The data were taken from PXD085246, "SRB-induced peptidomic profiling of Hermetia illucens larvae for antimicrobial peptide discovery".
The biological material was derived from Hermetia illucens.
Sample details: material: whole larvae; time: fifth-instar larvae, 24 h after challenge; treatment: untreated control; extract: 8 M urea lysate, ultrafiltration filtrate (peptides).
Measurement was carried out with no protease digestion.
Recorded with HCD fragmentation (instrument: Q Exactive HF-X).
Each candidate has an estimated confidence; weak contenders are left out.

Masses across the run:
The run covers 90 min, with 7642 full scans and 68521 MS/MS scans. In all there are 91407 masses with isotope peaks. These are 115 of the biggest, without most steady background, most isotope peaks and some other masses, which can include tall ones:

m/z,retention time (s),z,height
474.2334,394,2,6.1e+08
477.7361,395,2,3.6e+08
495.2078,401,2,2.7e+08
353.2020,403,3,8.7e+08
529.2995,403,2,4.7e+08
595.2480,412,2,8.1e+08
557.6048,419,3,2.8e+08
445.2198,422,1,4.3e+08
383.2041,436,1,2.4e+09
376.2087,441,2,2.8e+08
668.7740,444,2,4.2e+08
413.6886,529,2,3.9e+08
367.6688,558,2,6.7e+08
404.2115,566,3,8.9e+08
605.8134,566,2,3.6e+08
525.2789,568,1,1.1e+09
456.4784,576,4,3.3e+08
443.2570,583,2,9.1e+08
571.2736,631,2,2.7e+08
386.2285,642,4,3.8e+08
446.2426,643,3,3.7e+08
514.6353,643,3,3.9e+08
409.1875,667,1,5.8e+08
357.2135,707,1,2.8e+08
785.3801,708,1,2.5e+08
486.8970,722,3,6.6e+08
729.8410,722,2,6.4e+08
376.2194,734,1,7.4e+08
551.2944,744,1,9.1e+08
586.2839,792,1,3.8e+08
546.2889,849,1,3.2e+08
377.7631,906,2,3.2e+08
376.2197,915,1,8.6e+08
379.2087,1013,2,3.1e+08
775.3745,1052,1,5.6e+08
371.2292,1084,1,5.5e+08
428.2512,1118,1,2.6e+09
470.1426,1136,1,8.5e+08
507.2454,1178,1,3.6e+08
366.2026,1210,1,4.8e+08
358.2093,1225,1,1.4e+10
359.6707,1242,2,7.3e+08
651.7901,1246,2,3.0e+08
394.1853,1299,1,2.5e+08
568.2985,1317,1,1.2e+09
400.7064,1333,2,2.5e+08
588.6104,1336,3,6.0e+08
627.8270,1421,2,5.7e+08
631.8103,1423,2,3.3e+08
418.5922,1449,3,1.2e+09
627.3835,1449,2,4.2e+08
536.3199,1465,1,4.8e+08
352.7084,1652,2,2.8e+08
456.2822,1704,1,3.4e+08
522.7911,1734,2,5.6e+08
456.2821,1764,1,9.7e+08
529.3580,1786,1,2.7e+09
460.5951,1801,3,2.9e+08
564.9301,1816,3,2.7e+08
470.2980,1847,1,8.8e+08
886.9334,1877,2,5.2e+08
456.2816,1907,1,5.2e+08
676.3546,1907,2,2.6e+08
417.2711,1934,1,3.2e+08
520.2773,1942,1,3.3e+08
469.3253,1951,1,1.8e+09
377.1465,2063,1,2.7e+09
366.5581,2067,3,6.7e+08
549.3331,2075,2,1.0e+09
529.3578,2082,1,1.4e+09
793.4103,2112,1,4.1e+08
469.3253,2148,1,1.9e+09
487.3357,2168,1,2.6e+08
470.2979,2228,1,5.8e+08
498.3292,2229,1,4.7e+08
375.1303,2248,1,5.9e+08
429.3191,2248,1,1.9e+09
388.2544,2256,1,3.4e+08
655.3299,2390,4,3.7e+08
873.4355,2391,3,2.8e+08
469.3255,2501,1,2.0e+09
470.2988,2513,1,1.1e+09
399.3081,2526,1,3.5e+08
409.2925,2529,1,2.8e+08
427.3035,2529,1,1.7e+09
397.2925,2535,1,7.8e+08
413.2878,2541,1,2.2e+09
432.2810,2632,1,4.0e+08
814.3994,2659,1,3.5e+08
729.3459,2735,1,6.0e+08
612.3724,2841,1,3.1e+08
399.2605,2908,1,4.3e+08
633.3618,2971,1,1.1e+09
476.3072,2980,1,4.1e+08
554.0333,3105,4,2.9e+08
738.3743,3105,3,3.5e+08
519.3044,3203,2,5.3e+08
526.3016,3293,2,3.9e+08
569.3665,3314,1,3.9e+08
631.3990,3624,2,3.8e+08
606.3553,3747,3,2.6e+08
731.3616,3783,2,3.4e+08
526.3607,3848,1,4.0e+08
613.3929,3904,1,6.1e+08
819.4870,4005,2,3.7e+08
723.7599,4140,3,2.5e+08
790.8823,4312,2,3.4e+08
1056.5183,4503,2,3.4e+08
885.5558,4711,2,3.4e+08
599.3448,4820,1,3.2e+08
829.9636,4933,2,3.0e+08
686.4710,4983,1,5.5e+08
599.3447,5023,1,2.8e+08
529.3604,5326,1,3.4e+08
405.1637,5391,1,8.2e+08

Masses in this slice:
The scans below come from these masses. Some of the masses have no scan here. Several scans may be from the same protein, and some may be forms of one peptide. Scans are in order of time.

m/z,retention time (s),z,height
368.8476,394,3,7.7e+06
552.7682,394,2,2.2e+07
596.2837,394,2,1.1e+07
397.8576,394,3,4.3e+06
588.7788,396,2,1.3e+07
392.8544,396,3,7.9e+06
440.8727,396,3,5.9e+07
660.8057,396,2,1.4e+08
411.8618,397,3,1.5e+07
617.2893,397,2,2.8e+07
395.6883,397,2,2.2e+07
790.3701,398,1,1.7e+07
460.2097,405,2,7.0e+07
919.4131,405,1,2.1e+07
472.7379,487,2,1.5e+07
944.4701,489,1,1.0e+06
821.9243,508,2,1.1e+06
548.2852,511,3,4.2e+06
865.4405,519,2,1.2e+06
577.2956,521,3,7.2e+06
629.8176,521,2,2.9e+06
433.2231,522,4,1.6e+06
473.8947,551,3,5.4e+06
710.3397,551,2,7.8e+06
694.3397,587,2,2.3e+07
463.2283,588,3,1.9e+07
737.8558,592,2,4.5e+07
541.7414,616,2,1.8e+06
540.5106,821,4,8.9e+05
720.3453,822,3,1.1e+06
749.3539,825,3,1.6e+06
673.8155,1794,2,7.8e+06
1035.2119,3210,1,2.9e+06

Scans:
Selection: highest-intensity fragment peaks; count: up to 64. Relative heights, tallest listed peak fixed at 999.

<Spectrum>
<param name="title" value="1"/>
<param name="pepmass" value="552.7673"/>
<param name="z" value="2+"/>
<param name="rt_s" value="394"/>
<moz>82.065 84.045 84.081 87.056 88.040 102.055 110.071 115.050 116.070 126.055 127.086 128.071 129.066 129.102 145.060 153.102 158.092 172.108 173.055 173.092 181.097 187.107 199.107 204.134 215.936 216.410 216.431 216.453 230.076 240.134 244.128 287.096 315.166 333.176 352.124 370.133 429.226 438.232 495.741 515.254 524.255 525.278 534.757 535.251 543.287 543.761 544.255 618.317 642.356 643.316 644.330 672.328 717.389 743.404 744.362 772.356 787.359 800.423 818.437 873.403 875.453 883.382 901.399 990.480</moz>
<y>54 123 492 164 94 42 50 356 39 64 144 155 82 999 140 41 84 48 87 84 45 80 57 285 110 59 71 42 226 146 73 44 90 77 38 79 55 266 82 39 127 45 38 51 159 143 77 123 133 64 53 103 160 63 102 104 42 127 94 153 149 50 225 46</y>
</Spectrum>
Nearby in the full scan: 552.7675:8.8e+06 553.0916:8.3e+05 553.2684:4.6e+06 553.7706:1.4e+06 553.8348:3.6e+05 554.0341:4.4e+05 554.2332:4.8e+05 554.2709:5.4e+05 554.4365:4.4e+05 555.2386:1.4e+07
Peak annotations: 84.05 = immonium E-H2O, 84.08 = immonium K-NH3, 87.06 = a2, 88.04 = immonium D, 102.06 = immonium E, 115.05 = b2, 145.06 = int GD-CO, 173.06 = int GD, 187.11 = y2-NH3, 204.13 = y2, 230.08 = b3, 287.10 = b4, 315.17 = y3-H2O, 333.18 = y3, 370.13 = b5-H2O, 429.23 = y8-H2O 2+, 438.23 = y8 2+, 495.74 = y9 2+, 515.25 = b10 2+, 524.26 = y10 2+, 543.29 = int REEK, 543.76 = p-H2O 2+, 544.26 = p-NH3 2+, 618.32 = y5, 643.32 = b7, 717.39 = y6, 744.36 = a8, 772.36 = b8, 800.42 = y7-H2O, 818.44 = y7, 873.40 = a9, 875.45 = y8, 883.38 = b9-H2O, 901.40 = b9, 990.48 = y9
Sequence: GGDGTVREEKG 0.99

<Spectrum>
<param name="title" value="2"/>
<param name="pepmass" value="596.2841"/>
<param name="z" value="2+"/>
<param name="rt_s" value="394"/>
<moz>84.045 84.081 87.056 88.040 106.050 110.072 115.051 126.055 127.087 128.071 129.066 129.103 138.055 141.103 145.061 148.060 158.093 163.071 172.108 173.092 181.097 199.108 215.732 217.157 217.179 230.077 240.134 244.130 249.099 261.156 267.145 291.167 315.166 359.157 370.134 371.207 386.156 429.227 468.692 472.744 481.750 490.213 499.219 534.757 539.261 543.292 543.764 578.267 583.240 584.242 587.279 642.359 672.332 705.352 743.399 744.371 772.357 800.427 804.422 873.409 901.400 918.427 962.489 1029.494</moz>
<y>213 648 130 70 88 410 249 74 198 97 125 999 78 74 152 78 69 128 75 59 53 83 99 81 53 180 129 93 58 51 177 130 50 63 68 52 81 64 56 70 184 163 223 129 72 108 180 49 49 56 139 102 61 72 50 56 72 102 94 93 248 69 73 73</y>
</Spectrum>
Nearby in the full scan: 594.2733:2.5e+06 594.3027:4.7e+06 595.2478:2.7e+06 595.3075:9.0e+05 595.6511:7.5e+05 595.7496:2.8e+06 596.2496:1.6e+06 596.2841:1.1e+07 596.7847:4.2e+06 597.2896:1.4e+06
Compared with scan 1, the neutral mass is about 87.03 Da heavier. Recurring here: scan 1's b2, b3, b8 and b9. Moved by the same mass, divided by the ion's charge: scan 1's y2 to 291.17 (y3 here), y5 to 705.35 (y6 here), y6 to 804.42 (y7 here), y8 to 962.49 (y9 here), y8 2+ to 481.75 (y9 2+ here).
Peak annotations: 84.05 = immonium E-H2O, 84.08 = immonium K-NH3, 87.06 = a2, 88.04 = y1-H2O, 106.05 = y1, 115.05 = b2, 145.06 = y2-H2O, 163.07 = y2, 230.08 = b3, 291.17 = y3, 315.17 = int EKG, 370.13 = b5-H2O, 472.74 = y9-H2O 2+, 481.75 = y9 2+, 534.76 = b11-H2O 2+, 539.26 = y10 2+, 543.29 = int REEK, 543.76 = b11 2+, 587.28 = p-H2O 2+, 705.35 = y6, 772.36 = b8, 804.42 = y7, 873.41 = a9, 901.40 = b9, 962.49 = y9, 1029.49 = b10
Sequence: GGDGTVREEKGS 0.99

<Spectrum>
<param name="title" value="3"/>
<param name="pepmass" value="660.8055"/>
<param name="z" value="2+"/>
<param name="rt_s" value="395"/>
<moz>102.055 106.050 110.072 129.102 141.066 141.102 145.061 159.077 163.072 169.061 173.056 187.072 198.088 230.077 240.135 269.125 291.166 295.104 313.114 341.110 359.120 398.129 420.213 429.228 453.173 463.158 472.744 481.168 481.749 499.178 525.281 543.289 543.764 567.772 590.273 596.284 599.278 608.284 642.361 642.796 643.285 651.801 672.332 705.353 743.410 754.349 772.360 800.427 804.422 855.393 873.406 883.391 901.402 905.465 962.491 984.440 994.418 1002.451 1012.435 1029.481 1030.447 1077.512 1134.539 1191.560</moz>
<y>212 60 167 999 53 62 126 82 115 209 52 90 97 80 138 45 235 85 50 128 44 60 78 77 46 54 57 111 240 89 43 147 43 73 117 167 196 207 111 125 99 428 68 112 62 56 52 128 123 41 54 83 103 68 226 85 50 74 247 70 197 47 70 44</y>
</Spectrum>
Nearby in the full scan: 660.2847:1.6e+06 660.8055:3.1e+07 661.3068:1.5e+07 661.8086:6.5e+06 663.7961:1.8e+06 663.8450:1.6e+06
Relative to scan 2, the neutral mass is about 129.04 Da heavier. Recurring here: that scan's y1, y2, y3, y6, y7, y9 and y9 2+. Moved by the same mass, divided by the ion's charge: scan 2's b3 to 359.12 (b4 here), b8 to 901.40 (b9 here), b9 to 1030.45 (b10 here), b11 2+ to 608.28 (b12 2+ here).
Peak annotations: 102.06 = a1, 106.05 = y1, 145.06 = y2-H2O, 159.08 = a2, 163.07 = y2, 169.06 = b2-H2O, 173.06 = int GD, 187.07 = b2, 230.08 = int GGD, 291.17 = y3, 341.11 = b4-H2O, 359.12 = b4, 398.13 = b5-H2O, 420.21 = y4, 472.74 = y9-H2O 2+, 481.75 = y9 2+, 499.18 = b6-H2O, 543.29 = int REEK, 567.77 = y11 2+, 596.28 = y12 2+, 599.28 = b12-H2O 2+, 608.28 = b12 2+, 651.80 = p-H2O 2+, 705.35 = y6, 754.35 = b8-H2O, 772.36 = b8, 804.42 = y7, 873.41 = a9, 883.39 = b9-H2O, 901.40 = b9, 905.47 = y8, 962.49 = y9, 1002.45 = a10, 1012.44 = b10-H2O, 1030.45 = b10, 1077.51 = y10, 1134.54 = y11, 1191.56 = y12
Sequence: EGGDGTVREEKGS 0.99

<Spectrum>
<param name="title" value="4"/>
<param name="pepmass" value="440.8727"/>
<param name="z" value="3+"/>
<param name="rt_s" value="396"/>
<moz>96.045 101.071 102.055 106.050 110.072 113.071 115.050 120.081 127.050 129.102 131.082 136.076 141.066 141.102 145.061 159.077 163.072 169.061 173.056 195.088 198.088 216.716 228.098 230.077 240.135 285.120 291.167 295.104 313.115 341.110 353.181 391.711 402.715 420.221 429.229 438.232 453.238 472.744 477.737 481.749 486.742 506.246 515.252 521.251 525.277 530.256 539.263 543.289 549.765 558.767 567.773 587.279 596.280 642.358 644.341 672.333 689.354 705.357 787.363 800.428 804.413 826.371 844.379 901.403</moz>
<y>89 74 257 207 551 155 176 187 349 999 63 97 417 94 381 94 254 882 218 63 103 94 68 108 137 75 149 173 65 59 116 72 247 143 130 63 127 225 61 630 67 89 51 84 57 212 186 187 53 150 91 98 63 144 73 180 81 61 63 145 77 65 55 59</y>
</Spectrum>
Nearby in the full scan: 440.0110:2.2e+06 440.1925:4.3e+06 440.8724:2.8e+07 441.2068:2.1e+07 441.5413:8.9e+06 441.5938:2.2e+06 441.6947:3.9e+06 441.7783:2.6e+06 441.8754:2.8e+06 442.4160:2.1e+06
Same neutral mass as scan 3, at another charge and at about the same time. Shared peaks include that scan's b9, y1, y2, y3, y6, y9 2+, y11 2+ and y12 2+.
Peak annotations: 102.06 = a1, 106.05 = y1, 115.05 = int GG, 145.06 = y2-H2O, 159.08 = a2, 163.07 = y2, 169.06 = b2-H2O, 173.06 = int GD, 230.08 = int GGD, 291.17 = y3, 341.11 = b4-H2O, 353.18 = y6 2+, 402.72 = y7 2+, 453.24 = y8 2+, 472.74 = y9-H2O 2+, 481.75 = y9 2+, 530.26 = y10-H2O 2+, 539.26 = y10 2+, 543.29 = int REEK, 558.77 = y11-H2O 2+, 567.77 = y11 2+, 587.28 = y12-H2O 2+, 596.28 = y12 2+, 705.36 = y6, 901.40 = b9
Sequence: EGGDGTVREEKGS 0.99

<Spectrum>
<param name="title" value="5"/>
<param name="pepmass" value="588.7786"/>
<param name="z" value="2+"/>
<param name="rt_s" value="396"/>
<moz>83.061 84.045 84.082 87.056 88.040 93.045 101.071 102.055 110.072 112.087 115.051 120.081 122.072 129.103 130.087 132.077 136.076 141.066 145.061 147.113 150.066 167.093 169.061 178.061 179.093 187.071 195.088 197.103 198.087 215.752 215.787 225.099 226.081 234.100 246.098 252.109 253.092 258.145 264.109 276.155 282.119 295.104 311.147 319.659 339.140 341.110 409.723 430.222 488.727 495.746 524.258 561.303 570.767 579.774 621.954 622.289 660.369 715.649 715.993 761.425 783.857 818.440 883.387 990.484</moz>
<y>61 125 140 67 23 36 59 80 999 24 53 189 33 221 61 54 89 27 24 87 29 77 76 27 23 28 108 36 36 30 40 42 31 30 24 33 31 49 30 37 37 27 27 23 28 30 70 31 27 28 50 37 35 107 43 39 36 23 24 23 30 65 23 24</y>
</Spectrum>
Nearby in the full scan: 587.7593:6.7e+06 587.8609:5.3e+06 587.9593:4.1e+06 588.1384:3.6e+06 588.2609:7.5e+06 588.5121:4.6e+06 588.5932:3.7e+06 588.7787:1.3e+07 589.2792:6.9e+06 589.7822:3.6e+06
Relative to scan 4, the neutral mass is about 144.05 Da lighter. Shifted by that mass, divided by the ion's charge: scan 4's y3 to 147.11 (y1 here), y6 to 561.30 (y4 here), y9 2+ to 409.72 (y7 2+ here), y11 2+ to 495.75 (y9 2+ here), y12 2+ to 524.26 (y10 2+ here).
Peak annotations: 84.05 = immonium E-H2O, 84.08 = immonium K-NH3, 88.04 = immonium D, 102.06 = a1, 112.09 = immonium R-NH3, 129.10 = y1-H2O, 130.09 = y1-NH3, 147.11 = y1, 169.06 = b2-H2O, 187.07 = b2, 226.08 = b3-H2O, 258.15 = y2-H2O, 276.16 = y2, 341.11 = b4-H2O, 409.72 = y7 2+, 495.75 = y9 2+, 524.26 = y10 2+, 561.30 = y4, 579.77 = p-H2O 2+, 660.37 = y5, 761.43 = y6, 818.44 = y7, 883.39 = b9-H2O, 990.48 = y9
Sequence: EGGDGTVREEK 0.99

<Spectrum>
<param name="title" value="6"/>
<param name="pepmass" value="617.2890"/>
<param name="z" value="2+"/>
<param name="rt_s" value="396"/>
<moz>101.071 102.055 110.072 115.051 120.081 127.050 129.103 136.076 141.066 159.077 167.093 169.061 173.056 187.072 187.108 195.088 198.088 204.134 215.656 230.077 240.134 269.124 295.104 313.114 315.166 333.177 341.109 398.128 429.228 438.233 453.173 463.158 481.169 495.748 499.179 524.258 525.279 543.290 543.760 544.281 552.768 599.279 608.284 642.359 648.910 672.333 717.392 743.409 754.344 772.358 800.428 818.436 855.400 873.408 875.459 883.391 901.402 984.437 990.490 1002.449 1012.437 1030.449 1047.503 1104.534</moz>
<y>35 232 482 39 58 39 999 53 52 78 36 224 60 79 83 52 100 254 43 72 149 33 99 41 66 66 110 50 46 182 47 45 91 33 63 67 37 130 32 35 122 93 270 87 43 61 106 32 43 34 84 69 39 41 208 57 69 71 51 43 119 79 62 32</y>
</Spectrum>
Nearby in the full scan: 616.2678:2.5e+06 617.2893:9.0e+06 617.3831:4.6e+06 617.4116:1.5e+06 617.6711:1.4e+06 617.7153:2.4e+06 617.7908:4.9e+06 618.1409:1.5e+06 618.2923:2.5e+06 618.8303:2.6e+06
Against scan 5, the neutral mass is about 57.02 Da heavier. Recurring here: scan 5's b2. Moved by the same mass: that scan's y1 to 204.13 (y2 here), y2 to 333.18 (y3 here), y5 to 717.39 (y6 here), y6 to 818.44 (y7 here), y7 to 875.46 (y8 here).
Peak annotations: 102.06 = a1, 115.05 = int GG, 159.08 = a2, 169.06 = b2-H2O, 173.06 = int GD, 187.07 = b2, 187.11 = y2-NH3, 204.13 = y2, 230.08 = int GGD, 315.17 = y3-H2O, 333.18 = y3, 341.11 = b4-H2O, 398.13 = b5-H2O, 429.23 = y8-H2O 2+, 438.23 = y8 2+, 495.75 = y9 2+, 499.18 = b6-H2O, 524.26 = y10 2+, 543.29 = int REEK, 543.76 = y11-H2O 2+, 552.77 = y11 2+, 608.28 = p-H2O 2+, 717.39 = y6, 754.34 = b8-H2O, 772.36 = b8, 800.43 = y7-H2O, 818.44 = y7, 873.41 = a9, 875.46 = y8, 883.39 = b9-H2O, 901.40 = b9, 990.49 = y9, 1002.45 = a10, 1012.44 = b10-H2O, 1030.45 = b10, 1047.50 = y10, 1104.53 = y11
Sequence: EGGDGTVREEKG 0.99

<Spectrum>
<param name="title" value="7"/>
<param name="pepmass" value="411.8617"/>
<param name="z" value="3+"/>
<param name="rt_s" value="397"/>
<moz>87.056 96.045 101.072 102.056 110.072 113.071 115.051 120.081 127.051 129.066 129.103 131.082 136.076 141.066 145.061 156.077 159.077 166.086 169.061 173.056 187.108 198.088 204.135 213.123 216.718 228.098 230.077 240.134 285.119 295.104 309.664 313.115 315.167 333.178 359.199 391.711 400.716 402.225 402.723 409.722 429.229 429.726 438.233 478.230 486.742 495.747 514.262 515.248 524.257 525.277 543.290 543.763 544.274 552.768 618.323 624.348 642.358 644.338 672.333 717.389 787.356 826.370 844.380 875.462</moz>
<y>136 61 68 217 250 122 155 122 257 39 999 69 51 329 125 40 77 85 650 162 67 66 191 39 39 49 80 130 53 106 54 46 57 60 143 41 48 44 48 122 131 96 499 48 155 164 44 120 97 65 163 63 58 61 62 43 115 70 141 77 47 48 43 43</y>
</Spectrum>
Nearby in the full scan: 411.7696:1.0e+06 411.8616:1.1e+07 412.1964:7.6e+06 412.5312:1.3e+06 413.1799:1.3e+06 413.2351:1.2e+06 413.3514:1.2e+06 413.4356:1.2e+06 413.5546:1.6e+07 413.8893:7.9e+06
The same neutral mass as scan 6, in a different charge state and at about the same time. Recurring here: that scan's y2, y3, y6, y8, y8 2+, y9 2+, y10 2+ and y11 2+.
Peak annotations: 87.06 = int GG-CO, 102.06 = a1, 115.05 = int GG, 145.06 = int GD-CO, 159.08 = a2, 169.06 = b2-H2O, 173.06 = int GD, 187.11 = y2-NH3, 204.14 = y2, 230.08 = int GGD, 309.66 = y5 2+, 315.17 = y3-H2O, 333.18 = y3, 359.20 = y6 2+, 400.72 = y7-H2O 2+, 409.72 = y7 2+, 429.23 = y8-H2O 2+, 438.23 = y8 2+, 486.74 = y9-H2O 2+, 495.75 = y9 2+, 514.26 = int VREE, 515.25 = y10-H2O 2+, 524.26 = y10 2+, 543.29 = int REEK, 543.76 = y11-H2O 2+, 552.77 = y11 2+, 618.32 = y5, 717.39 = y6, 875.46 = y8
Sequence: EGGDGTVREEKG 0.99

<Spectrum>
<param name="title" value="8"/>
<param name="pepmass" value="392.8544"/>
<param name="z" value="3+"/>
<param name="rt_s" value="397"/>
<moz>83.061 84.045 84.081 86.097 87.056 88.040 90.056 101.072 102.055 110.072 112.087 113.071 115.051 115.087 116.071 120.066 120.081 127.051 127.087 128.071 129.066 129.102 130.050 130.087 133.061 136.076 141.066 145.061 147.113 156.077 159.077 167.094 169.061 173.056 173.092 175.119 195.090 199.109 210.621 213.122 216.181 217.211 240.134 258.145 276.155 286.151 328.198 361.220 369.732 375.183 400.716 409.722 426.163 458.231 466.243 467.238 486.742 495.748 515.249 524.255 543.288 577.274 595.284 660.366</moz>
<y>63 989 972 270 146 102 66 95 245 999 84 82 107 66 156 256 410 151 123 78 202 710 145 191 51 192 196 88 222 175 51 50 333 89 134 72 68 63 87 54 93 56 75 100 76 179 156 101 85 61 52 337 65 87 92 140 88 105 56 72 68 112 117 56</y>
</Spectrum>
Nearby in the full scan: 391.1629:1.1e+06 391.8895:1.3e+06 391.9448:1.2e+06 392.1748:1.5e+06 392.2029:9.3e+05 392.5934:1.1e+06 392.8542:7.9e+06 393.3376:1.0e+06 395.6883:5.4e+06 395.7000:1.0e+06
The same neutral mass as scan 5, at another charge and at about the same time. Recurring here: that scan's y1, y2, y5, y7 2+, y9 2+ and y10 2+.
Peak annotations: 84.05 = immonium E-H2O, 84.08 = immonium K-NH3, 88.04 = immonium D, 102.06 = a1, 112.09 = immonium R-NH3, 129.10 = y1-H2O, 130.09 = y1-NH3, 147.11 = y1, 159.08 = a2, 169.06 = b2-H2O, 258.15 = y2-H2O, 276.16 = y2, 400.72 = y7-H2O 2+, 409.72 = y7 2+, 458.23 = y8-H2O 2+, 467.24 = y8 2+, 486.74 = y9-H2O 2+, 495.75 = y9 2+, 515.25 = y10-H2O 2+, 524.26 = y10 2+, 543.29 = y4-H2O, 660.37 = y5
Sequence: EGGDGTVREEK 0.99

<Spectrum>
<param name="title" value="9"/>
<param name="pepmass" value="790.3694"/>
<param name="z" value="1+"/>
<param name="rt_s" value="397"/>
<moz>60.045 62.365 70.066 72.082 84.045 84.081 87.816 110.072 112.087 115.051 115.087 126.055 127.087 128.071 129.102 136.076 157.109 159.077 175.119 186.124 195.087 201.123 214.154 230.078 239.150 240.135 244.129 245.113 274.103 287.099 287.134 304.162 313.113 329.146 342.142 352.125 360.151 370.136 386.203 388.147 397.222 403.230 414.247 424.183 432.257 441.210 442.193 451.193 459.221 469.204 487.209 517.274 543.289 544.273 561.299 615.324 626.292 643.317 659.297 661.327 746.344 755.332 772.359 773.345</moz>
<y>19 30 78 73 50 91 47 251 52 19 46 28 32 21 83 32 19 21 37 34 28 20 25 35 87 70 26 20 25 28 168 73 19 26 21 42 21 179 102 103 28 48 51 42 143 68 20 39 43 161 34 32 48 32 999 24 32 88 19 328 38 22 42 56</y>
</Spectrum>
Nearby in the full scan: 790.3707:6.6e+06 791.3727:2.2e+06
Against scan 1, this peptide measures about 314.16 Da lighter. Shared peaks include scan 1's b2, b3, b4 and b7. Shifted by that mass: scan 1's y5 to 304.16 (y2 here), y6 to 403.23 (y3 here), y8 to 561.30 (y5 here).
Peak annotations: 72.08 = immonium V, 84.05 = immonium E-H2O, 112.09 = immonium R-NH3, 115.05 = b2, 159.08 = int GT, 201.12 = int TV, 230.08 = b3, 274.10 = int DGT, 287.10 = b4, 304.16 = y2, 360.15 = a5, 370.14 = b5-H2O, 388.15 = b5, 403.23 = y3, 414.25 = int GTVR, 469.20 = b6-H2O, 543.29 = y5-H2O, 544.27 = y5-NH3, 561.30 = y5, 615.32 = a7, 626.29 = b7-NH3, 643.32 = b7, 659.30 = y6-NH3, 772.36 = p-H2O, 773.35 = p-NH3
Sequence: GGDGTVRE 0.99

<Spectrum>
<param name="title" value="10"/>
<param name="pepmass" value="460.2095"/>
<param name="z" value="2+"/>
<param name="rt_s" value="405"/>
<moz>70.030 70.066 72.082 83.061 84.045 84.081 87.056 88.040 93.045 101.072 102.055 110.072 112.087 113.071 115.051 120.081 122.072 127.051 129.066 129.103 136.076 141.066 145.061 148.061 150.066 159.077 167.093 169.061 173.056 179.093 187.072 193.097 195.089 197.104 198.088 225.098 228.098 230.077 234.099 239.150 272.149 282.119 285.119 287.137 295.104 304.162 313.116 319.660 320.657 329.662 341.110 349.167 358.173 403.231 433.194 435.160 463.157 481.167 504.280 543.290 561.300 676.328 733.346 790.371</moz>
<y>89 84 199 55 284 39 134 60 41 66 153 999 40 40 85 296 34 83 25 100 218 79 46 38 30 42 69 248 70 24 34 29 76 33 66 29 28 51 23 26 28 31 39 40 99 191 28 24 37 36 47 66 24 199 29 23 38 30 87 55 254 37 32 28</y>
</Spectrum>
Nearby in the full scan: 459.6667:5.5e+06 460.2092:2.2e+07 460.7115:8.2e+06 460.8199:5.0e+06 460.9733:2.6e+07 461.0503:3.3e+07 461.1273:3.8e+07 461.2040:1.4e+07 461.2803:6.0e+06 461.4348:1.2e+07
Compared with scan 9, the neutral mass is about 129.04 Da heavier. Shared peaks include scan 9's y2, y3 and y5.
Peak annotations: 72.08 = immonium V, 84.05 = immonium E-H2O, 88.04 = immonium D, 102.06 = a1, 112.09 = immonium R-NH3, 148.06 = y1, 159.08 = a2, 169.06 = b2-H2O, 187.07 = b2, 230.08 = int GGD, 272.15 = y5-H2O 2+, 287.14 = y2-NH3, 304.16 = y2, 329.66 = y6-H2O 2+, 341.11 = b4-H2O, 358.17 = y7-H2O 2+, 403.23 = y3, 504.28 = y4, 543.29 = y5-H2O, 561.30 = y5, 676.33 = y6, 733.35 = y7, 790.37 = y8
Sequence: EGGDGTVRE 0.99

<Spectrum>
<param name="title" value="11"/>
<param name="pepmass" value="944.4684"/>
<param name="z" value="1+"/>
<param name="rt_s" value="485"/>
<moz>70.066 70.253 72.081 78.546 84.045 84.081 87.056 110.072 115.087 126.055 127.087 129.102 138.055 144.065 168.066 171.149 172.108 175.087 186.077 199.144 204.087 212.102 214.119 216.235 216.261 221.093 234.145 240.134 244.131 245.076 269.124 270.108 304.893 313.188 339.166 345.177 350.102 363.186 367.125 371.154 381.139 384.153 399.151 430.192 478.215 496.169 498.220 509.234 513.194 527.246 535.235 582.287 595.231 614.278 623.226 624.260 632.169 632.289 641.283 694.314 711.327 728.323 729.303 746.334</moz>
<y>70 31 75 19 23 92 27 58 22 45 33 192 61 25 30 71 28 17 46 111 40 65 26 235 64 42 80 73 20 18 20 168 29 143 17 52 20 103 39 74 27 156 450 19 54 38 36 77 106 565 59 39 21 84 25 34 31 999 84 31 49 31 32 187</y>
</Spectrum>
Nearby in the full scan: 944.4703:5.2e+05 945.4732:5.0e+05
Peak annotations: 70.07 = immonium P, 72.08 = immonium V, 84.05 = immonium E-H2O, 84.08 = immonium K-NH3, 87.06 = immonium N, 171.15 = a2, 199.14 = b2, 234.15 = y2, 269.12 = int NPG, 270.11 = int PGD, 313.19 = b3, 345.18 = y3-H2O, 363.19 = y3, 384.15 = int NPGD, 399.15 = int PGDE, 430.19 = int GDEK, 478.22 = y4, 527.25 = int PGDEK, 535.24 = y5, 582.29 = b6, 614.28 = y6-H2O, 632.29 = y6, 694.31 = b7-NH3, 711.33 = b7, 728.32 = y7-H2O, 729.30 = y7-NH3, 746.33 = y7
Sequence: VVNPGDEKS 0.99

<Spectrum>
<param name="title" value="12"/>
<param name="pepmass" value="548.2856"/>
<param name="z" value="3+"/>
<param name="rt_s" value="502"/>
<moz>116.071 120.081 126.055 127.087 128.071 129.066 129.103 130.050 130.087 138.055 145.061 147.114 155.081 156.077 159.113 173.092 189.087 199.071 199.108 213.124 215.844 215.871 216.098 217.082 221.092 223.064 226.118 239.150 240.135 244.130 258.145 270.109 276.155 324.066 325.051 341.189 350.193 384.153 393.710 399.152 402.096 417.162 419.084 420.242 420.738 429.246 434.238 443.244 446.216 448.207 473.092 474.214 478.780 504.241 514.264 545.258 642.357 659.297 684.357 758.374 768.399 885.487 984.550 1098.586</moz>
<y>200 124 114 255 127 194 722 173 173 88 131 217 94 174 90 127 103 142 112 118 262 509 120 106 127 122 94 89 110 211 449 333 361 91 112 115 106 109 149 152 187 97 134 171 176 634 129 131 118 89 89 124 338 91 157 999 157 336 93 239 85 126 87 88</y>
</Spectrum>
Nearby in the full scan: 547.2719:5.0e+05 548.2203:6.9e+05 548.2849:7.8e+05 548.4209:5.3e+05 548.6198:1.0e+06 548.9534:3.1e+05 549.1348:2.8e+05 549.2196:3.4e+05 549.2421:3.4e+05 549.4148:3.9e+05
Peak annotations: 120.08 = b2-NH3 2+, 129.10 = y1-H2O, 130.09 = y1-NH3, 147.11 = y1, 226.12 = int GSV-H2O, 239.15 = b2-NH3, 244.13 = int GSV, 258.15 = y2-H2O, 270.11 = int PGD, 276.16 = y2, 341.19 = b6-H2O 2+, 350.19 = b6 2+, 384.15 = int NPGD, 393.71 = b7 2+, 399.15 = int PGDE, 434.24 = b8-H2O 2+, 443.24 = b8 2+, 448.21 = y4, 514.26 = b4, 545.26 = y5, 642.36 = b5, 659.30 = y6, 684.36 = b13 2+, 758.37 = y7, 768.40 = b7-H2O, 885.49 = b8, 984.55 = b9, 1098.59 = b10
Sequence: VREEKGSVVNPGDEK 0.99

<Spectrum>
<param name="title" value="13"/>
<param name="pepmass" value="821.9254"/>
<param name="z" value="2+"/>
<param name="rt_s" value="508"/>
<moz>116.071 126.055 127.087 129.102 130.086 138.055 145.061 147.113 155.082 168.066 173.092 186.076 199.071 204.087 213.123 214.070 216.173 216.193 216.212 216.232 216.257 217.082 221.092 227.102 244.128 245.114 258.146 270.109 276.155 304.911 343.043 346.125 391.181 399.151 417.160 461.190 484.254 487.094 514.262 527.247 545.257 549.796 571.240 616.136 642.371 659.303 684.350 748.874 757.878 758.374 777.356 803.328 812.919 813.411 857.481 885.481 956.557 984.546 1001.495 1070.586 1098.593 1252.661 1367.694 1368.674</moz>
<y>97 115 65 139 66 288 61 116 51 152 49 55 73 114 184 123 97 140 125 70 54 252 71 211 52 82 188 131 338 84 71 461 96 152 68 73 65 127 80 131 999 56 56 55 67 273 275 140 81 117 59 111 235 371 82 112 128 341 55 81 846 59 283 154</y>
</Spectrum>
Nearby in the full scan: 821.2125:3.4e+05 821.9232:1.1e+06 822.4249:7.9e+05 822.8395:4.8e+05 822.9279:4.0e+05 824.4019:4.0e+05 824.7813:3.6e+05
Same neutral mass as scan 12, in a different charge state and at about the same time. Recurring here: scan 12's b9, b10, b13 2+, y1, y2, y5, y6 and y7.
Peak annotations: 127.09 = int PG-CO, 129.10 = y1-H2O, 130.09 = y1-NH3, 145.06 = int GS, 147.11 = y1, 155.08 = int PG, 244.13 = int GSV, 258.15 = y2-H2O, 270.11 = int PGD, 276.16 = y2, 391.18 = y3, 399.15 = int PGDE, 514.26 = b4, 527.25 = y5-H2O, 545.26 = y5, 549.80 = b10 2+, 659.30 = y6, 684.35 = b13 2+, 748.87 = b14 2+, 758.37 = y7, 812.92 = p-H2O 2+, 813.41 = p-NH3 2+, 857.48 = a8, 885.48 = b8, 956.56 = a9, 984.55 = b9, 1001.50 = y10, 1098.59 = b10, 1252.66 = b12, 1367.69 = b13
Sequence: VREEKGSVVNPGDEK 0.99

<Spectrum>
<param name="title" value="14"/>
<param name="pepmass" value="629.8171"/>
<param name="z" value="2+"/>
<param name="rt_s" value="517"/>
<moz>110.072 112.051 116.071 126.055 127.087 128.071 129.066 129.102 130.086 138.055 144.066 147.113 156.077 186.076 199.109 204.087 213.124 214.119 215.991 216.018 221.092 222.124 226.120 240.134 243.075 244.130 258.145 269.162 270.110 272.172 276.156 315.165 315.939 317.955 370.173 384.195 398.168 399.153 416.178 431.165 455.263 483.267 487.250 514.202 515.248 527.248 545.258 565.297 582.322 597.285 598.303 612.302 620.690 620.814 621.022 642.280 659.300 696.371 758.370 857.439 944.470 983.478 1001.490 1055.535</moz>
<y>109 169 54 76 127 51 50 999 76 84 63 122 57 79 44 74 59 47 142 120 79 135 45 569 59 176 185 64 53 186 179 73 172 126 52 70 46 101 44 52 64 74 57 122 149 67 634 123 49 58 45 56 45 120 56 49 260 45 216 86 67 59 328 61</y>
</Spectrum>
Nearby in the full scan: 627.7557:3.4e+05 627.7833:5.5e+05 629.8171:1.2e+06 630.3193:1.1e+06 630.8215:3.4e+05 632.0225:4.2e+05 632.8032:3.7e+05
Against scan 12, this peptide measures about 384.22 Da lighter. Shared peaks include that scan's y1, y2, y5, y6 and y7. Shifted by that mass: scan 12's b5 to 258.15 (b2 here).
Peak annotations: 129.10 = y1-H2O, 130.09 = y1-NH3, 147.11 = y1, 214.12 = int VN, 226.12 = int GSV-H2O, 240.13 = b2-H2O, 244.13 = int GSV, 258.15 = b2, 270.11 = int PGD, 276.16 = y2, 315.17 = b3, 399.15 = int PGDE, 527.25 = y5-H2O, 545.26 = y5, 565.30 = y11 2+, 582.32 = b6-H2O, 620.81 = p-H2O 2+, 642.28 = y6-NH3, 659.30 = y6, 696.37 = b7-H2O, 758.37 = y7, 857.44 = y8, 944.47 = y9, 983.48 = b10, 1001.49 = y10
Sequence: EKGSVVNPGDEK 0.99

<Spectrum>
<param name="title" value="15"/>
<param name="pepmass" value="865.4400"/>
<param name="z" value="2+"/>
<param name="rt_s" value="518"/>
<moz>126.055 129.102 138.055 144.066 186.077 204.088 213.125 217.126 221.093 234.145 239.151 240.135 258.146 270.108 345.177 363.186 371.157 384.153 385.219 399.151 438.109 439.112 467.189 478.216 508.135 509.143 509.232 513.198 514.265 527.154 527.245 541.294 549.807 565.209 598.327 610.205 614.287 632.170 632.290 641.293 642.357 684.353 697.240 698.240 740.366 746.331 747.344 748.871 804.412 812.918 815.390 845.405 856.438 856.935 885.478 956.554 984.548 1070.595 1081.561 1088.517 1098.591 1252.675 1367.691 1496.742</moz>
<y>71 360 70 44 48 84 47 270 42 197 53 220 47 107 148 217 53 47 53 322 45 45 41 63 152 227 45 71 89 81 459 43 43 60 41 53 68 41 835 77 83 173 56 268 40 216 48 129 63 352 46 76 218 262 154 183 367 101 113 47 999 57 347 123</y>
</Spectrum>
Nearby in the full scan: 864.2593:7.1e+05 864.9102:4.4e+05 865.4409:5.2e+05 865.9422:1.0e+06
Against scan 13, the neutral mass is about 87.03 Da heavier. Recurring here: scan 13's b4, b8, b9, b10, b12, b13, b13 2+ and b14 2+. Moved by the same mass: scan 13's y1 to 234.15 (y2 here), y2 to 363.19 (y3 here), y3 to 478.22 (y4 here), y5 to 632.29 (y6 here), y6 to 746.33 (y7 here).
Peak annotations: 234.15 = y2, 239.15 = b2-NH3, 240.14 = int EK-H2O, 258.15 = int EK, 270.11 = int PGD, 345.18 = y3-H2O, 363.19 = y3, 384.15 = int NPGD, 385.22 = b3, 399.15 = int PGDE, 478.22 = y4, 514.27 = b4, 527.25 = int PGDEK, 598.33 = b11 2+, 632.29 = y6, 642.36 = b5, 684.35 = b13 2+, 746.33 = y7, 748.87 = b14 2+, 804.41 = b15-NH3 2+, 812.92 = b15 2+, 845.41 = y8, 856.44 = p-H2O 2+, 856.94 = p-NH3 2+, 885.48 = b8, 956.55 = a9, 984.55 = b9, 1070.60 = a10, 1081.56 = b10-NH3, 1088.52 = y11, 1098.59 = b10, 1252.68 = b12, 1367.69 = b13, 1496.74 = b14
Sequence: VREEKGSVVNPGDEKS 0.99

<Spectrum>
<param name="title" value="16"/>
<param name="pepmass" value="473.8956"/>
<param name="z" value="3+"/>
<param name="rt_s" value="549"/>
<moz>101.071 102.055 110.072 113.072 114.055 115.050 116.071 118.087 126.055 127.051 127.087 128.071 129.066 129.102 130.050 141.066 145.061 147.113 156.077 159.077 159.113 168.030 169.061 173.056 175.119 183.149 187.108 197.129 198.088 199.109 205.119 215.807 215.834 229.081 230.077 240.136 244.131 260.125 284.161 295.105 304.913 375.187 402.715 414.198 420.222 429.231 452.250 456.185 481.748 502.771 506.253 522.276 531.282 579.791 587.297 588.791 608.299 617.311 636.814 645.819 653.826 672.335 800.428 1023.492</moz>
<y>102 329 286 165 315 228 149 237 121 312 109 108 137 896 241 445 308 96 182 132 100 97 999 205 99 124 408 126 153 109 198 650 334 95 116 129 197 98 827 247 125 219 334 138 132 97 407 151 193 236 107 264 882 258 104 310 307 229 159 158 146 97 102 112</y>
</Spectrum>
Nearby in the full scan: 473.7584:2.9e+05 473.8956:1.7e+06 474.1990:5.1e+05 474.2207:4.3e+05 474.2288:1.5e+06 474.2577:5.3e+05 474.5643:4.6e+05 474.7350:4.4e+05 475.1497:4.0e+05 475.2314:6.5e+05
Against scan 3, the neutral mass is about 99.07 Da heavier. Shifted by that mass, divided by the ion's charge: scan 3's y1 to 205.12 (y2 here), y9 2+ to 531.28 (y10 2+ here), y11 2+ to 617.31 (y12 2+ here), y12 2+ to 645.82 (y13 2+ here).
Peak annotations: 102.06 = a1, 118.09 = y1, 159.08 = a2, 169.06 = b2-H2O, 187.11 = y2-H2O, 205.12 = y2, 230.08 = int GGD, 244.13 = y3-H2O, 402.72 = y7 2+, 452.25 = y8 2+, 502.77 = y9 2+, 522.28 = y10-H2O 2+, 531.28 = y10 2+, 579.79 = y11-H2O 2+, 608.30 = y12-H2O 2+, 617.31 = y12 2+, 636.81 = y13-H2O 2+, 645.82 = y13 2+
Sequence: EGGDGTVREEKGSV 0.99

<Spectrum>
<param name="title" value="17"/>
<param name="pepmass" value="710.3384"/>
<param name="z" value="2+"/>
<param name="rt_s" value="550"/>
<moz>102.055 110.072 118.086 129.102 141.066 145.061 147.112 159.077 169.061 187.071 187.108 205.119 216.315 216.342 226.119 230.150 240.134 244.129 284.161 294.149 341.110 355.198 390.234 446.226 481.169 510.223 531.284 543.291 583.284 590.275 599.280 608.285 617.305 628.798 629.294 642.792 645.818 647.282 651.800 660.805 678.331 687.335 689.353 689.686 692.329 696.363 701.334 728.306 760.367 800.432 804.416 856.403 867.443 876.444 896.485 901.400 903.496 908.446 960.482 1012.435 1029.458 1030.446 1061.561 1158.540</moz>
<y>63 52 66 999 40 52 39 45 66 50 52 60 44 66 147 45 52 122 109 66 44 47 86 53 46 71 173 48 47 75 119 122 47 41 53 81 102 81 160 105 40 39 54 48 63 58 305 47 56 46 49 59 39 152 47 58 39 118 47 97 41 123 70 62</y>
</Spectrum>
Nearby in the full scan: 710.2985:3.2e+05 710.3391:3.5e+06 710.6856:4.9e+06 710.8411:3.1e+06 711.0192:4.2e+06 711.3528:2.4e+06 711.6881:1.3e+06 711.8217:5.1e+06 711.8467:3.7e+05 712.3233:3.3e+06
Same neutral mass as scan 16, in a different charge state and at about the same time. The peaks in common include that scan's y1, y2, y10 2+, y12 2+ and y13 2+.
Peak annotations: 102.06 = a1, 118.09 = y1, 145.06 = int GS, 159.08 = a2, 169.06 = b2-H2O, 187.07 = b2, 187.11 = y2-H2O, 205.12 = y2, 244.13 = y3-H2O, 341.11 = b4-H2O, 390.23 = y4, 531.28 = y10 2+, 543.29 = int REEK, 599.28 = b12-H2O 2+, 608.29 = b12 2+, 617.31 = y12 2+, 642.79 = b13-H2O 2+, 645.82 = y13 2+, 651.80 = b13 2+, 701.33 = p-H2O 2+, 804.42 = y7, 901.40 = b9, 903.50 = y8, 1012.44 = b10-H2O, 1030.45 = b10, 1061.56 = y10, 1158.54 = b11
Sequence: EGGDGTVREEKGSV 0.99
Looks chimeric with: ADKPEKEEDKSILHSEM[+15.9949]K [z=3] - 147.11 = y1, 294.15 = y2, 510.22 = y4, 647.28 = y5, 760.37 = y6, 960.48 = y8

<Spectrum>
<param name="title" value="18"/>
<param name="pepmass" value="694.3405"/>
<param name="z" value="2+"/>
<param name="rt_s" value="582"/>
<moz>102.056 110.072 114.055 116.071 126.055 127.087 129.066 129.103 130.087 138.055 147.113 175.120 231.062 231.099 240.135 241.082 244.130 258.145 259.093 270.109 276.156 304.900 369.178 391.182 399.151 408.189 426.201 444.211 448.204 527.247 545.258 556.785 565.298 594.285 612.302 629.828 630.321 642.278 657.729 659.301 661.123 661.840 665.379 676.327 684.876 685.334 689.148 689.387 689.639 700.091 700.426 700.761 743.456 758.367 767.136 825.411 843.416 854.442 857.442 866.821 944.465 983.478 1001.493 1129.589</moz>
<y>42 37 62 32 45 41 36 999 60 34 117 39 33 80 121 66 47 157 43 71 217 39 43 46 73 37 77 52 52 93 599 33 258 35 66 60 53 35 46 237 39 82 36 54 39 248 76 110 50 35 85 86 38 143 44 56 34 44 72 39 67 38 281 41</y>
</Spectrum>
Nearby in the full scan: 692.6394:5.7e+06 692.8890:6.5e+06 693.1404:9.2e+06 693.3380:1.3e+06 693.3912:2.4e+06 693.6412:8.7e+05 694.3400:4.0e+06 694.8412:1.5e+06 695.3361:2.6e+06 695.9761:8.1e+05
Compared with scan 14, the neutral mass is about 129.05 Da heavier. The peaks in common include scan 14's y2, y5, y6, y7, y8, y9, y10 and y11 2+. Shifted by that mass: that scan's b3 to 444.21 (b4 here).
Peak annotations: 102.06 = a1, 129.10 = y1-H2O, 130.09 = y1-NH3, 147.11 = y1, 231.10 = a2, 241.08 = b2-H2O, 244.13 = int GSV, 258.15 = y2-H2O, 259.09 = b2, 270.11 = int PGD, 276.16 = y2, 369.18 = b3-H2O, 391.18 = y3, 399.15 = int PGDE, 426.20 = b4-H2O, 444.21 = b4, 448.20 = y4, 527.25 = y5-H2O, 545.26 = y5, 556.79 = y11-NH3 2+, 565.30 = y11 2+, 612.30 = b6-H2O, 642.28 = y6-NH3, 659.30 = y6, 685.33 = p-H2O 2+, 758.37 = y7, 825.41 = b8-H2O, 843.42 = b8, 857.44 = y8, 944.47 = y9, 983.48 = y10-H2O, 1001.49 = y10, 1129.59 = y11
Sequence: EEKGSVVNPGDEK 0.99

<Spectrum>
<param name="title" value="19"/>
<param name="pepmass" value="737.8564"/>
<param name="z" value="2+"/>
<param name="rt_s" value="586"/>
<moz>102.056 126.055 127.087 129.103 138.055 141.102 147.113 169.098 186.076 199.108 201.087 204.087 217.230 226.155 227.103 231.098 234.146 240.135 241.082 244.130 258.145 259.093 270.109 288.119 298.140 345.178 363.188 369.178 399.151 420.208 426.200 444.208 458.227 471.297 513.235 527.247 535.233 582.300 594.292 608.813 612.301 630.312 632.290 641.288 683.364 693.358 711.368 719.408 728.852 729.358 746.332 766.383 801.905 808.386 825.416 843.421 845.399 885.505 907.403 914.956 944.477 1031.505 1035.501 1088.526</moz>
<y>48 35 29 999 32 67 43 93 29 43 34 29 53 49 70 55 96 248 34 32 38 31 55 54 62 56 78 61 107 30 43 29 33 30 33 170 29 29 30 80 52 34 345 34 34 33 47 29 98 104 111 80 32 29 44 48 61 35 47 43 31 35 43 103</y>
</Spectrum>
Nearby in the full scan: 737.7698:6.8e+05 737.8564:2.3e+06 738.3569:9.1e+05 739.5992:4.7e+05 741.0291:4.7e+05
Relative to scan 18, the neutral mass is about 87.03 Da heavier. The peaks in common include that scan's b2, b4 and b8. Shifted by that mass: that scan's y1 to 234.15 (y2 here), y2 to 363.19 (y3 here), y4 to 535.23 (y5 here), y5 to 632.29 (y6 here), y6 to 746.33 (y7 here).
Peak annotations: 102.06 = a1, 231.10 = a2, 234.15 = y2, 241.08 = b2-H2O, 244.13 = int GSV, 259.09 = b2, 270.11 = int PGD, 345.18 = y3-H2O, 363.19 = y3, 369.18 = b3-H2O, 399.15 = int PGDE, 426.20 = b4-H2O, 444.21 = b4, 513.24 = b5-H2O, 527.25 = int PGDEK, 535.23 = y5, 608.81 = y12 2+, 612.30 = b6-H2O, 630.31 = b6, 632.29 = y6, 711.37 = b7-H2O, 728.85 = p-H2O 2+, 729.36 = p-H2O 2+ isotope, 746.33 = y7, 825.42 = b8-H2O, 843.42 = b8, 845.40 = y8, 944.48 = y9, 1031.51 = y10, 1088.53 = y11
Sequence: EEKGSVVNPGDEKS 0.99

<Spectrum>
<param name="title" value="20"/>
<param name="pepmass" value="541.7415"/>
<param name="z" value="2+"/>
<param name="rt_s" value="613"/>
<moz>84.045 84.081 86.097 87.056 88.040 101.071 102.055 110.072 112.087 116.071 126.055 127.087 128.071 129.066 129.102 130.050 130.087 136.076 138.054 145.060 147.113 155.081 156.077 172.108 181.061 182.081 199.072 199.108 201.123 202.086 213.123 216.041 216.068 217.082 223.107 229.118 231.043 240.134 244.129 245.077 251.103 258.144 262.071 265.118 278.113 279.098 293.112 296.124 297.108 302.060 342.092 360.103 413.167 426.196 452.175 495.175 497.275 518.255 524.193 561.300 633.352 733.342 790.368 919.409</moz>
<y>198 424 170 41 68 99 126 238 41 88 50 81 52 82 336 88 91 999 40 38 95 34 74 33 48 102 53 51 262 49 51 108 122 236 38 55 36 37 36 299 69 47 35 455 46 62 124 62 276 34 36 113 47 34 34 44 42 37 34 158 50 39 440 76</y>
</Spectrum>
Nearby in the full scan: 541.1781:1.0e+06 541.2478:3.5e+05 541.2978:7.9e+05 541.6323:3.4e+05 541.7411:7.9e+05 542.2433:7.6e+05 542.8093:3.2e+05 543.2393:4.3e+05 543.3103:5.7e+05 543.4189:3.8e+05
Against scan 10, the neutral mass is about 163.06 Da heavier. Shared peaks include scan 10's y5, y7 and y8.
Peak annotations: 84.05 = immonium E-H2O, 88.04 = immonium D, 102.06 = immonium E, 112.09 = immonium R-NH3, 130.05 = y1-H2O, 136.08 = immonium Y, 240.13 = int GTV-H2O, 258.14 = int GTV, 265.12 = a2, 293.11 = b2, 561.30 = y5, 733.34 = y7, 790.37 = y8, 919.41 = y9
Sequence: YEGGDGTVRE 0.90

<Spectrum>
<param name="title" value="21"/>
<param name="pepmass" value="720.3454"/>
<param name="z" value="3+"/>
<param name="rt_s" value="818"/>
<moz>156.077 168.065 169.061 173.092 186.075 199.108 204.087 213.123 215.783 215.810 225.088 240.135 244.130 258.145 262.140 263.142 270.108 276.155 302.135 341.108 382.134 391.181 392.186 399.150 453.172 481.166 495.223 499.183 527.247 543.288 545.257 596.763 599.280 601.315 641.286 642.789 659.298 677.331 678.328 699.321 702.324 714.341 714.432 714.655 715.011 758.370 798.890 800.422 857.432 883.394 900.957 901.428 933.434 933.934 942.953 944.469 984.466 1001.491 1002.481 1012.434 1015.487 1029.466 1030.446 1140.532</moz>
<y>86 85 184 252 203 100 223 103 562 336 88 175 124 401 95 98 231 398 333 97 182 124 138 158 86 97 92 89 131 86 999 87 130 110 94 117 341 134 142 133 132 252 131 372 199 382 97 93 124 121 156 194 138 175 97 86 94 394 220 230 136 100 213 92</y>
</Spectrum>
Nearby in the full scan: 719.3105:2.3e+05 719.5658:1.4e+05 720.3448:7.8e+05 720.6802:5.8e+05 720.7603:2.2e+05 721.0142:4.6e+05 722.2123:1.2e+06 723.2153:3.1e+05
Compared with scan 13, this peptide measures about 516.18 Da heavier. Recurring here: that scan's y2, y3, y5, y6, y7 and y10. Moved by the same mass: that scan's b4 to 1030.45 (b10 here).
Peak annotations: 169.06 = b2-H2O, 244.13 = int GSV, 258.15 = y2-H2O, 270.11 = int PGD, 276.16 = y2, 341.11 = b4-H2O, 391.18 = y3, 399.15 = int PGDE, 499.18 = b6-H2O, 527.25 = y5-H2O, 543.29 = int REEK, 545.26 = y5, 599.28 = b12-H2O 2+, 641.29 = y6-H2O, 642.79 = b13-H2O 2+, 659.30 = y6, 677.33 = y20 3+, 714.34 = p-H2O 3+, 758.37 = y7, 798.89 = b16-H2O 2+, 857.43 = y8, 883.39 = b9-H2O, 900.96 = y17 2+, 933.43 = b19-H2O 2+, 933.93 = b19-NH3 2+, 944.47 = y9, 984.47 = y10-NH3, 1001.49 = y10, 1012.43 = b10-H2O, 1015.49 = y20 2+, 1030.45 = b10, 1140.53 = b11-H2O
Sequence: EGGDGTVREEKGSVVNPGDEK 0.99

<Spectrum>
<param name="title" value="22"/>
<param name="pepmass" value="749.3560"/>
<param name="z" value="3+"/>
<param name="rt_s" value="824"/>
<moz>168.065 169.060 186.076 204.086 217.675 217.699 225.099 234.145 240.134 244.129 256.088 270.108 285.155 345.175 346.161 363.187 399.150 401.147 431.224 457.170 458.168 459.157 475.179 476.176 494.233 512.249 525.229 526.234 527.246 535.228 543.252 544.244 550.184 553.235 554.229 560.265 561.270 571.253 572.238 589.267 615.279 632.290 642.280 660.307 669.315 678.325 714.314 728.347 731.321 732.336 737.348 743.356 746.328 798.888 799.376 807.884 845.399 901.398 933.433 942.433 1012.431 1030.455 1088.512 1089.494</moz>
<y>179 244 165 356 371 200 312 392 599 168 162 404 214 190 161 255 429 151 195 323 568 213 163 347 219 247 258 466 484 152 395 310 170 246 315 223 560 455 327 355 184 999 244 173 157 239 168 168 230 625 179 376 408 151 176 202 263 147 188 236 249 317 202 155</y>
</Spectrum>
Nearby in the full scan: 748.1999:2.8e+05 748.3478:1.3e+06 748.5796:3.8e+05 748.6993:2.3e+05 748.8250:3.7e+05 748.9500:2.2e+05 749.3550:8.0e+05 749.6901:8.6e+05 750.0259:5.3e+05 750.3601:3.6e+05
Against scan 21, the neutral mass is about 87.03 Da heavier. The peaks in common include scan 21's b10. Moved by the same mass: scan 21's y2 to 363.19 (y3 here), y5 to 632.29 (y6 here), y6 to 746.33 (y7 here), y7 to 845.40 (y8 here), y10 to 1088.51 (y11 here).
Peak annotations: 169.06 = b2-H2O, 234.15 = y2, 244.13 = int GSV, 270.11 = int PGD, 345.18 = y3-H2O, 346.16 = y3-NH3, 363.19 = y3, 399.15 = int PGDE, 527.25 = int PGDEK, 535.23 = y5, 571.25 = b11-NH3 2+, 632.29 = y6, 743.36 = p-H2O 3+, 746.33 = y7, 798.89 = b16-H2O 2+, 799.38 = b16-NH3 2+, 807.88 = b16 2+, 845.40 = y8, 901.40 = b9, 933.43 = b19-H2O 2+, 942.43 = b19 2+, 1012.43 = b10-H2O, 1030.46 = b10, 1088.51 = y11
Sequence: EGGDGTVREEKGSVVNPGDEKS 0.90

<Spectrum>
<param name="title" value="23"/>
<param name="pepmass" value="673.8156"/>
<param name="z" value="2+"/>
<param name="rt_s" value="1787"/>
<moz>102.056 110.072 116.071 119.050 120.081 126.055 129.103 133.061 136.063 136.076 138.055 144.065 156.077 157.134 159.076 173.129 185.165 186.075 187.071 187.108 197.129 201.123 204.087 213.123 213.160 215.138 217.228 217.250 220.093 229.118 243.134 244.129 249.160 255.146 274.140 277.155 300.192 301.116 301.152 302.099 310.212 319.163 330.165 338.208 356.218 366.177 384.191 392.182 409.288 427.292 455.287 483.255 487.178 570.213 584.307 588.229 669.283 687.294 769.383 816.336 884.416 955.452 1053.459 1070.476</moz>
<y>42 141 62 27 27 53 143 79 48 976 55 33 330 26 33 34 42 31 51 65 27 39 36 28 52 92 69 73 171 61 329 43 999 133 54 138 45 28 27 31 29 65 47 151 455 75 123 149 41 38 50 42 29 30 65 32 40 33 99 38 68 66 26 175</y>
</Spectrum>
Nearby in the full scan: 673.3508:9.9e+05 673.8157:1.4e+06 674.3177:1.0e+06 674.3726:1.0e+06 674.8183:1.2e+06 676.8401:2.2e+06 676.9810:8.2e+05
Peak annotations: 102.06 = immonium E, 110.07 = immonium H, 136.08 = immonium Y, 156.08 = y1, 159.08 = int DA-CO, 173.13 = int TV-CO, 187.07 = int DA, 201.12 = int TV, 229.12 = int ID, 249.16 = a2, 255.15 = y2, 277.16 = b2, 301.12 = int DGQ, 302.10 = int DAD, 330.17 = int TVE, 366.18 = y3-H2O, 384.19 = y3, 392.18 = b3, 483.26 = y4, 584.31 = y5, 769.38 = y7, 884.42 = y8, 955.45 = y9, 1053.46 = y10-NH3, 1070.48 = y10
Sequence: YIDADGQTVEVH 0.99

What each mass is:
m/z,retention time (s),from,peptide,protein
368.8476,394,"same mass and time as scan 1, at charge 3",GGDGTVREEKG,Uncharacterized protein (A0A7R8YL45)
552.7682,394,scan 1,GGDGTVREEKG,Uncharacterized protein (A0A7R8YL45)
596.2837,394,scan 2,GGDGTVREEKGS,Uncharacterized protein (A0A7R8YL45)
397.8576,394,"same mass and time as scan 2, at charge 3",GGDGTVREEKGS,Uncharacterized protein (A0A7R8YL45)
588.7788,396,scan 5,EGGDGTVREEK,Uncharacterized protein (A0A7R8YL45)
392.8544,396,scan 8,EGGDGTVREEK,Uncharacterized protein (A0A7R8YL45)
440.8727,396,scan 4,EGGDGTVREEKGS,Uncharacterized protein (A0A7R8YL45)
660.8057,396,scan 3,EGGDGTVREEKGS,Uncharacterized protein (A0A7R8YL45)
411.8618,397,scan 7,EGGDGTVREEKG,Uncharacterized protein (A0A7R8YL45)
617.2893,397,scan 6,EGGDGTVREEKG,Uncharacterized protein (A0A7R8YL45)
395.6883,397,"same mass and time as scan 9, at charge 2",GGDGTVRE,Uncharacterized protein (A0A7R8YL45)
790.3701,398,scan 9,GGDGTVRE,Uncharacterized protein (A0A7R8YL45)
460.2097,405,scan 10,EGGDGTVRE,Uncharacterized protein (A0A7R8YL45)
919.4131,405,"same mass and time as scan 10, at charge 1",EGGDGTVRE,Uncharacterized protein (A0A7R8YL45)
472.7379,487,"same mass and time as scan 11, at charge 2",VVNPGDEKS,Uncharacterized protein (A0A7R8YL45)
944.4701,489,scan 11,VVNPGDEKS,Uncharacterized protein (A0A7R8YL45)
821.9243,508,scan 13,VREEKGSVVNPGDEK,Uncharacterized protein (A0A7R8YL45)
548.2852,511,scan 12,VREEKGSVVNPGDEK,Uncharacterized protein (A0A7R8YL45)
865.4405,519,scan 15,VREEKGSVVNPGDEKS,Uncharacterized protein (A0A7R8YL45)
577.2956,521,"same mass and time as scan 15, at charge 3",VREEKGSVVNPGDEKS,Uncharacterized protein (A0A7R8YL45)
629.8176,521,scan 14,EKGSVVNPGDEK,Uncharacterized protein (A0A7R8YL45)
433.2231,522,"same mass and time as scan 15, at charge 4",VREEKGSVVNPGDEKS,Uncharacterized protein (A0A7R8YL45)
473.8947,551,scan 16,EGGDGTVREEKGSV,Uncharacterized protein (A0A7R8YL45)
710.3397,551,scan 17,EGGDGTVREEKGSV,Uncharacterized protein (A0A7R8YL45)
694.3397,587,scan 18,EEKGSVVNPGDEK,Uncharacterized protein (A0A7R8YL45)
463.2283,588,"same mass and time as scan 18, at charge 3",EEKGSVVNPGDEK,Uncharacterized protein (A0A7R8YL45)
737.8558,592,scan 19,EEKGSVVNPGDEKS,Uncharacterized protein (A0A7R8YL45)
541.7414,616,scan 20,YEGGDGTVRE,Uncharacterized protein (A0A7R8YL45)
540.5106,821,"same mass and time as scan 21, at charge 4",EGGDGTVREEKGSVVNPGDEK,Uncharacterized protein (A0A7R8YL45)
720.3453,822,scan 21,EGGDGTVREEKGSVVNPGDEK,Uncharacterized protein (A0A7R8YL45)
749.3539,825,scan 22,EGGDGTVREEKGSVVNPGDEKS,Uncharacterized protein (A0A7R8YL45)
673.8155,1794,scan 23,YIDADGQTVEVH,Uncharacterized protein (A0A7R8YL45)
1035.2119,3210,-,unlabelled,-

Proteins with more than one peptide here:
- Scans 1, 2, 3, 4, 5, 6, 7, 8, 9, 10, 11, 12, 13, 14, 15, 16, 17, 18, 19, 20, 21, 22 and 23: 18 peptides of Uncharacterized protein (HERILL_LOCUS137, A0A7R8YL45). These scans cover residues 46-68 and 78-89 of its 123 residues.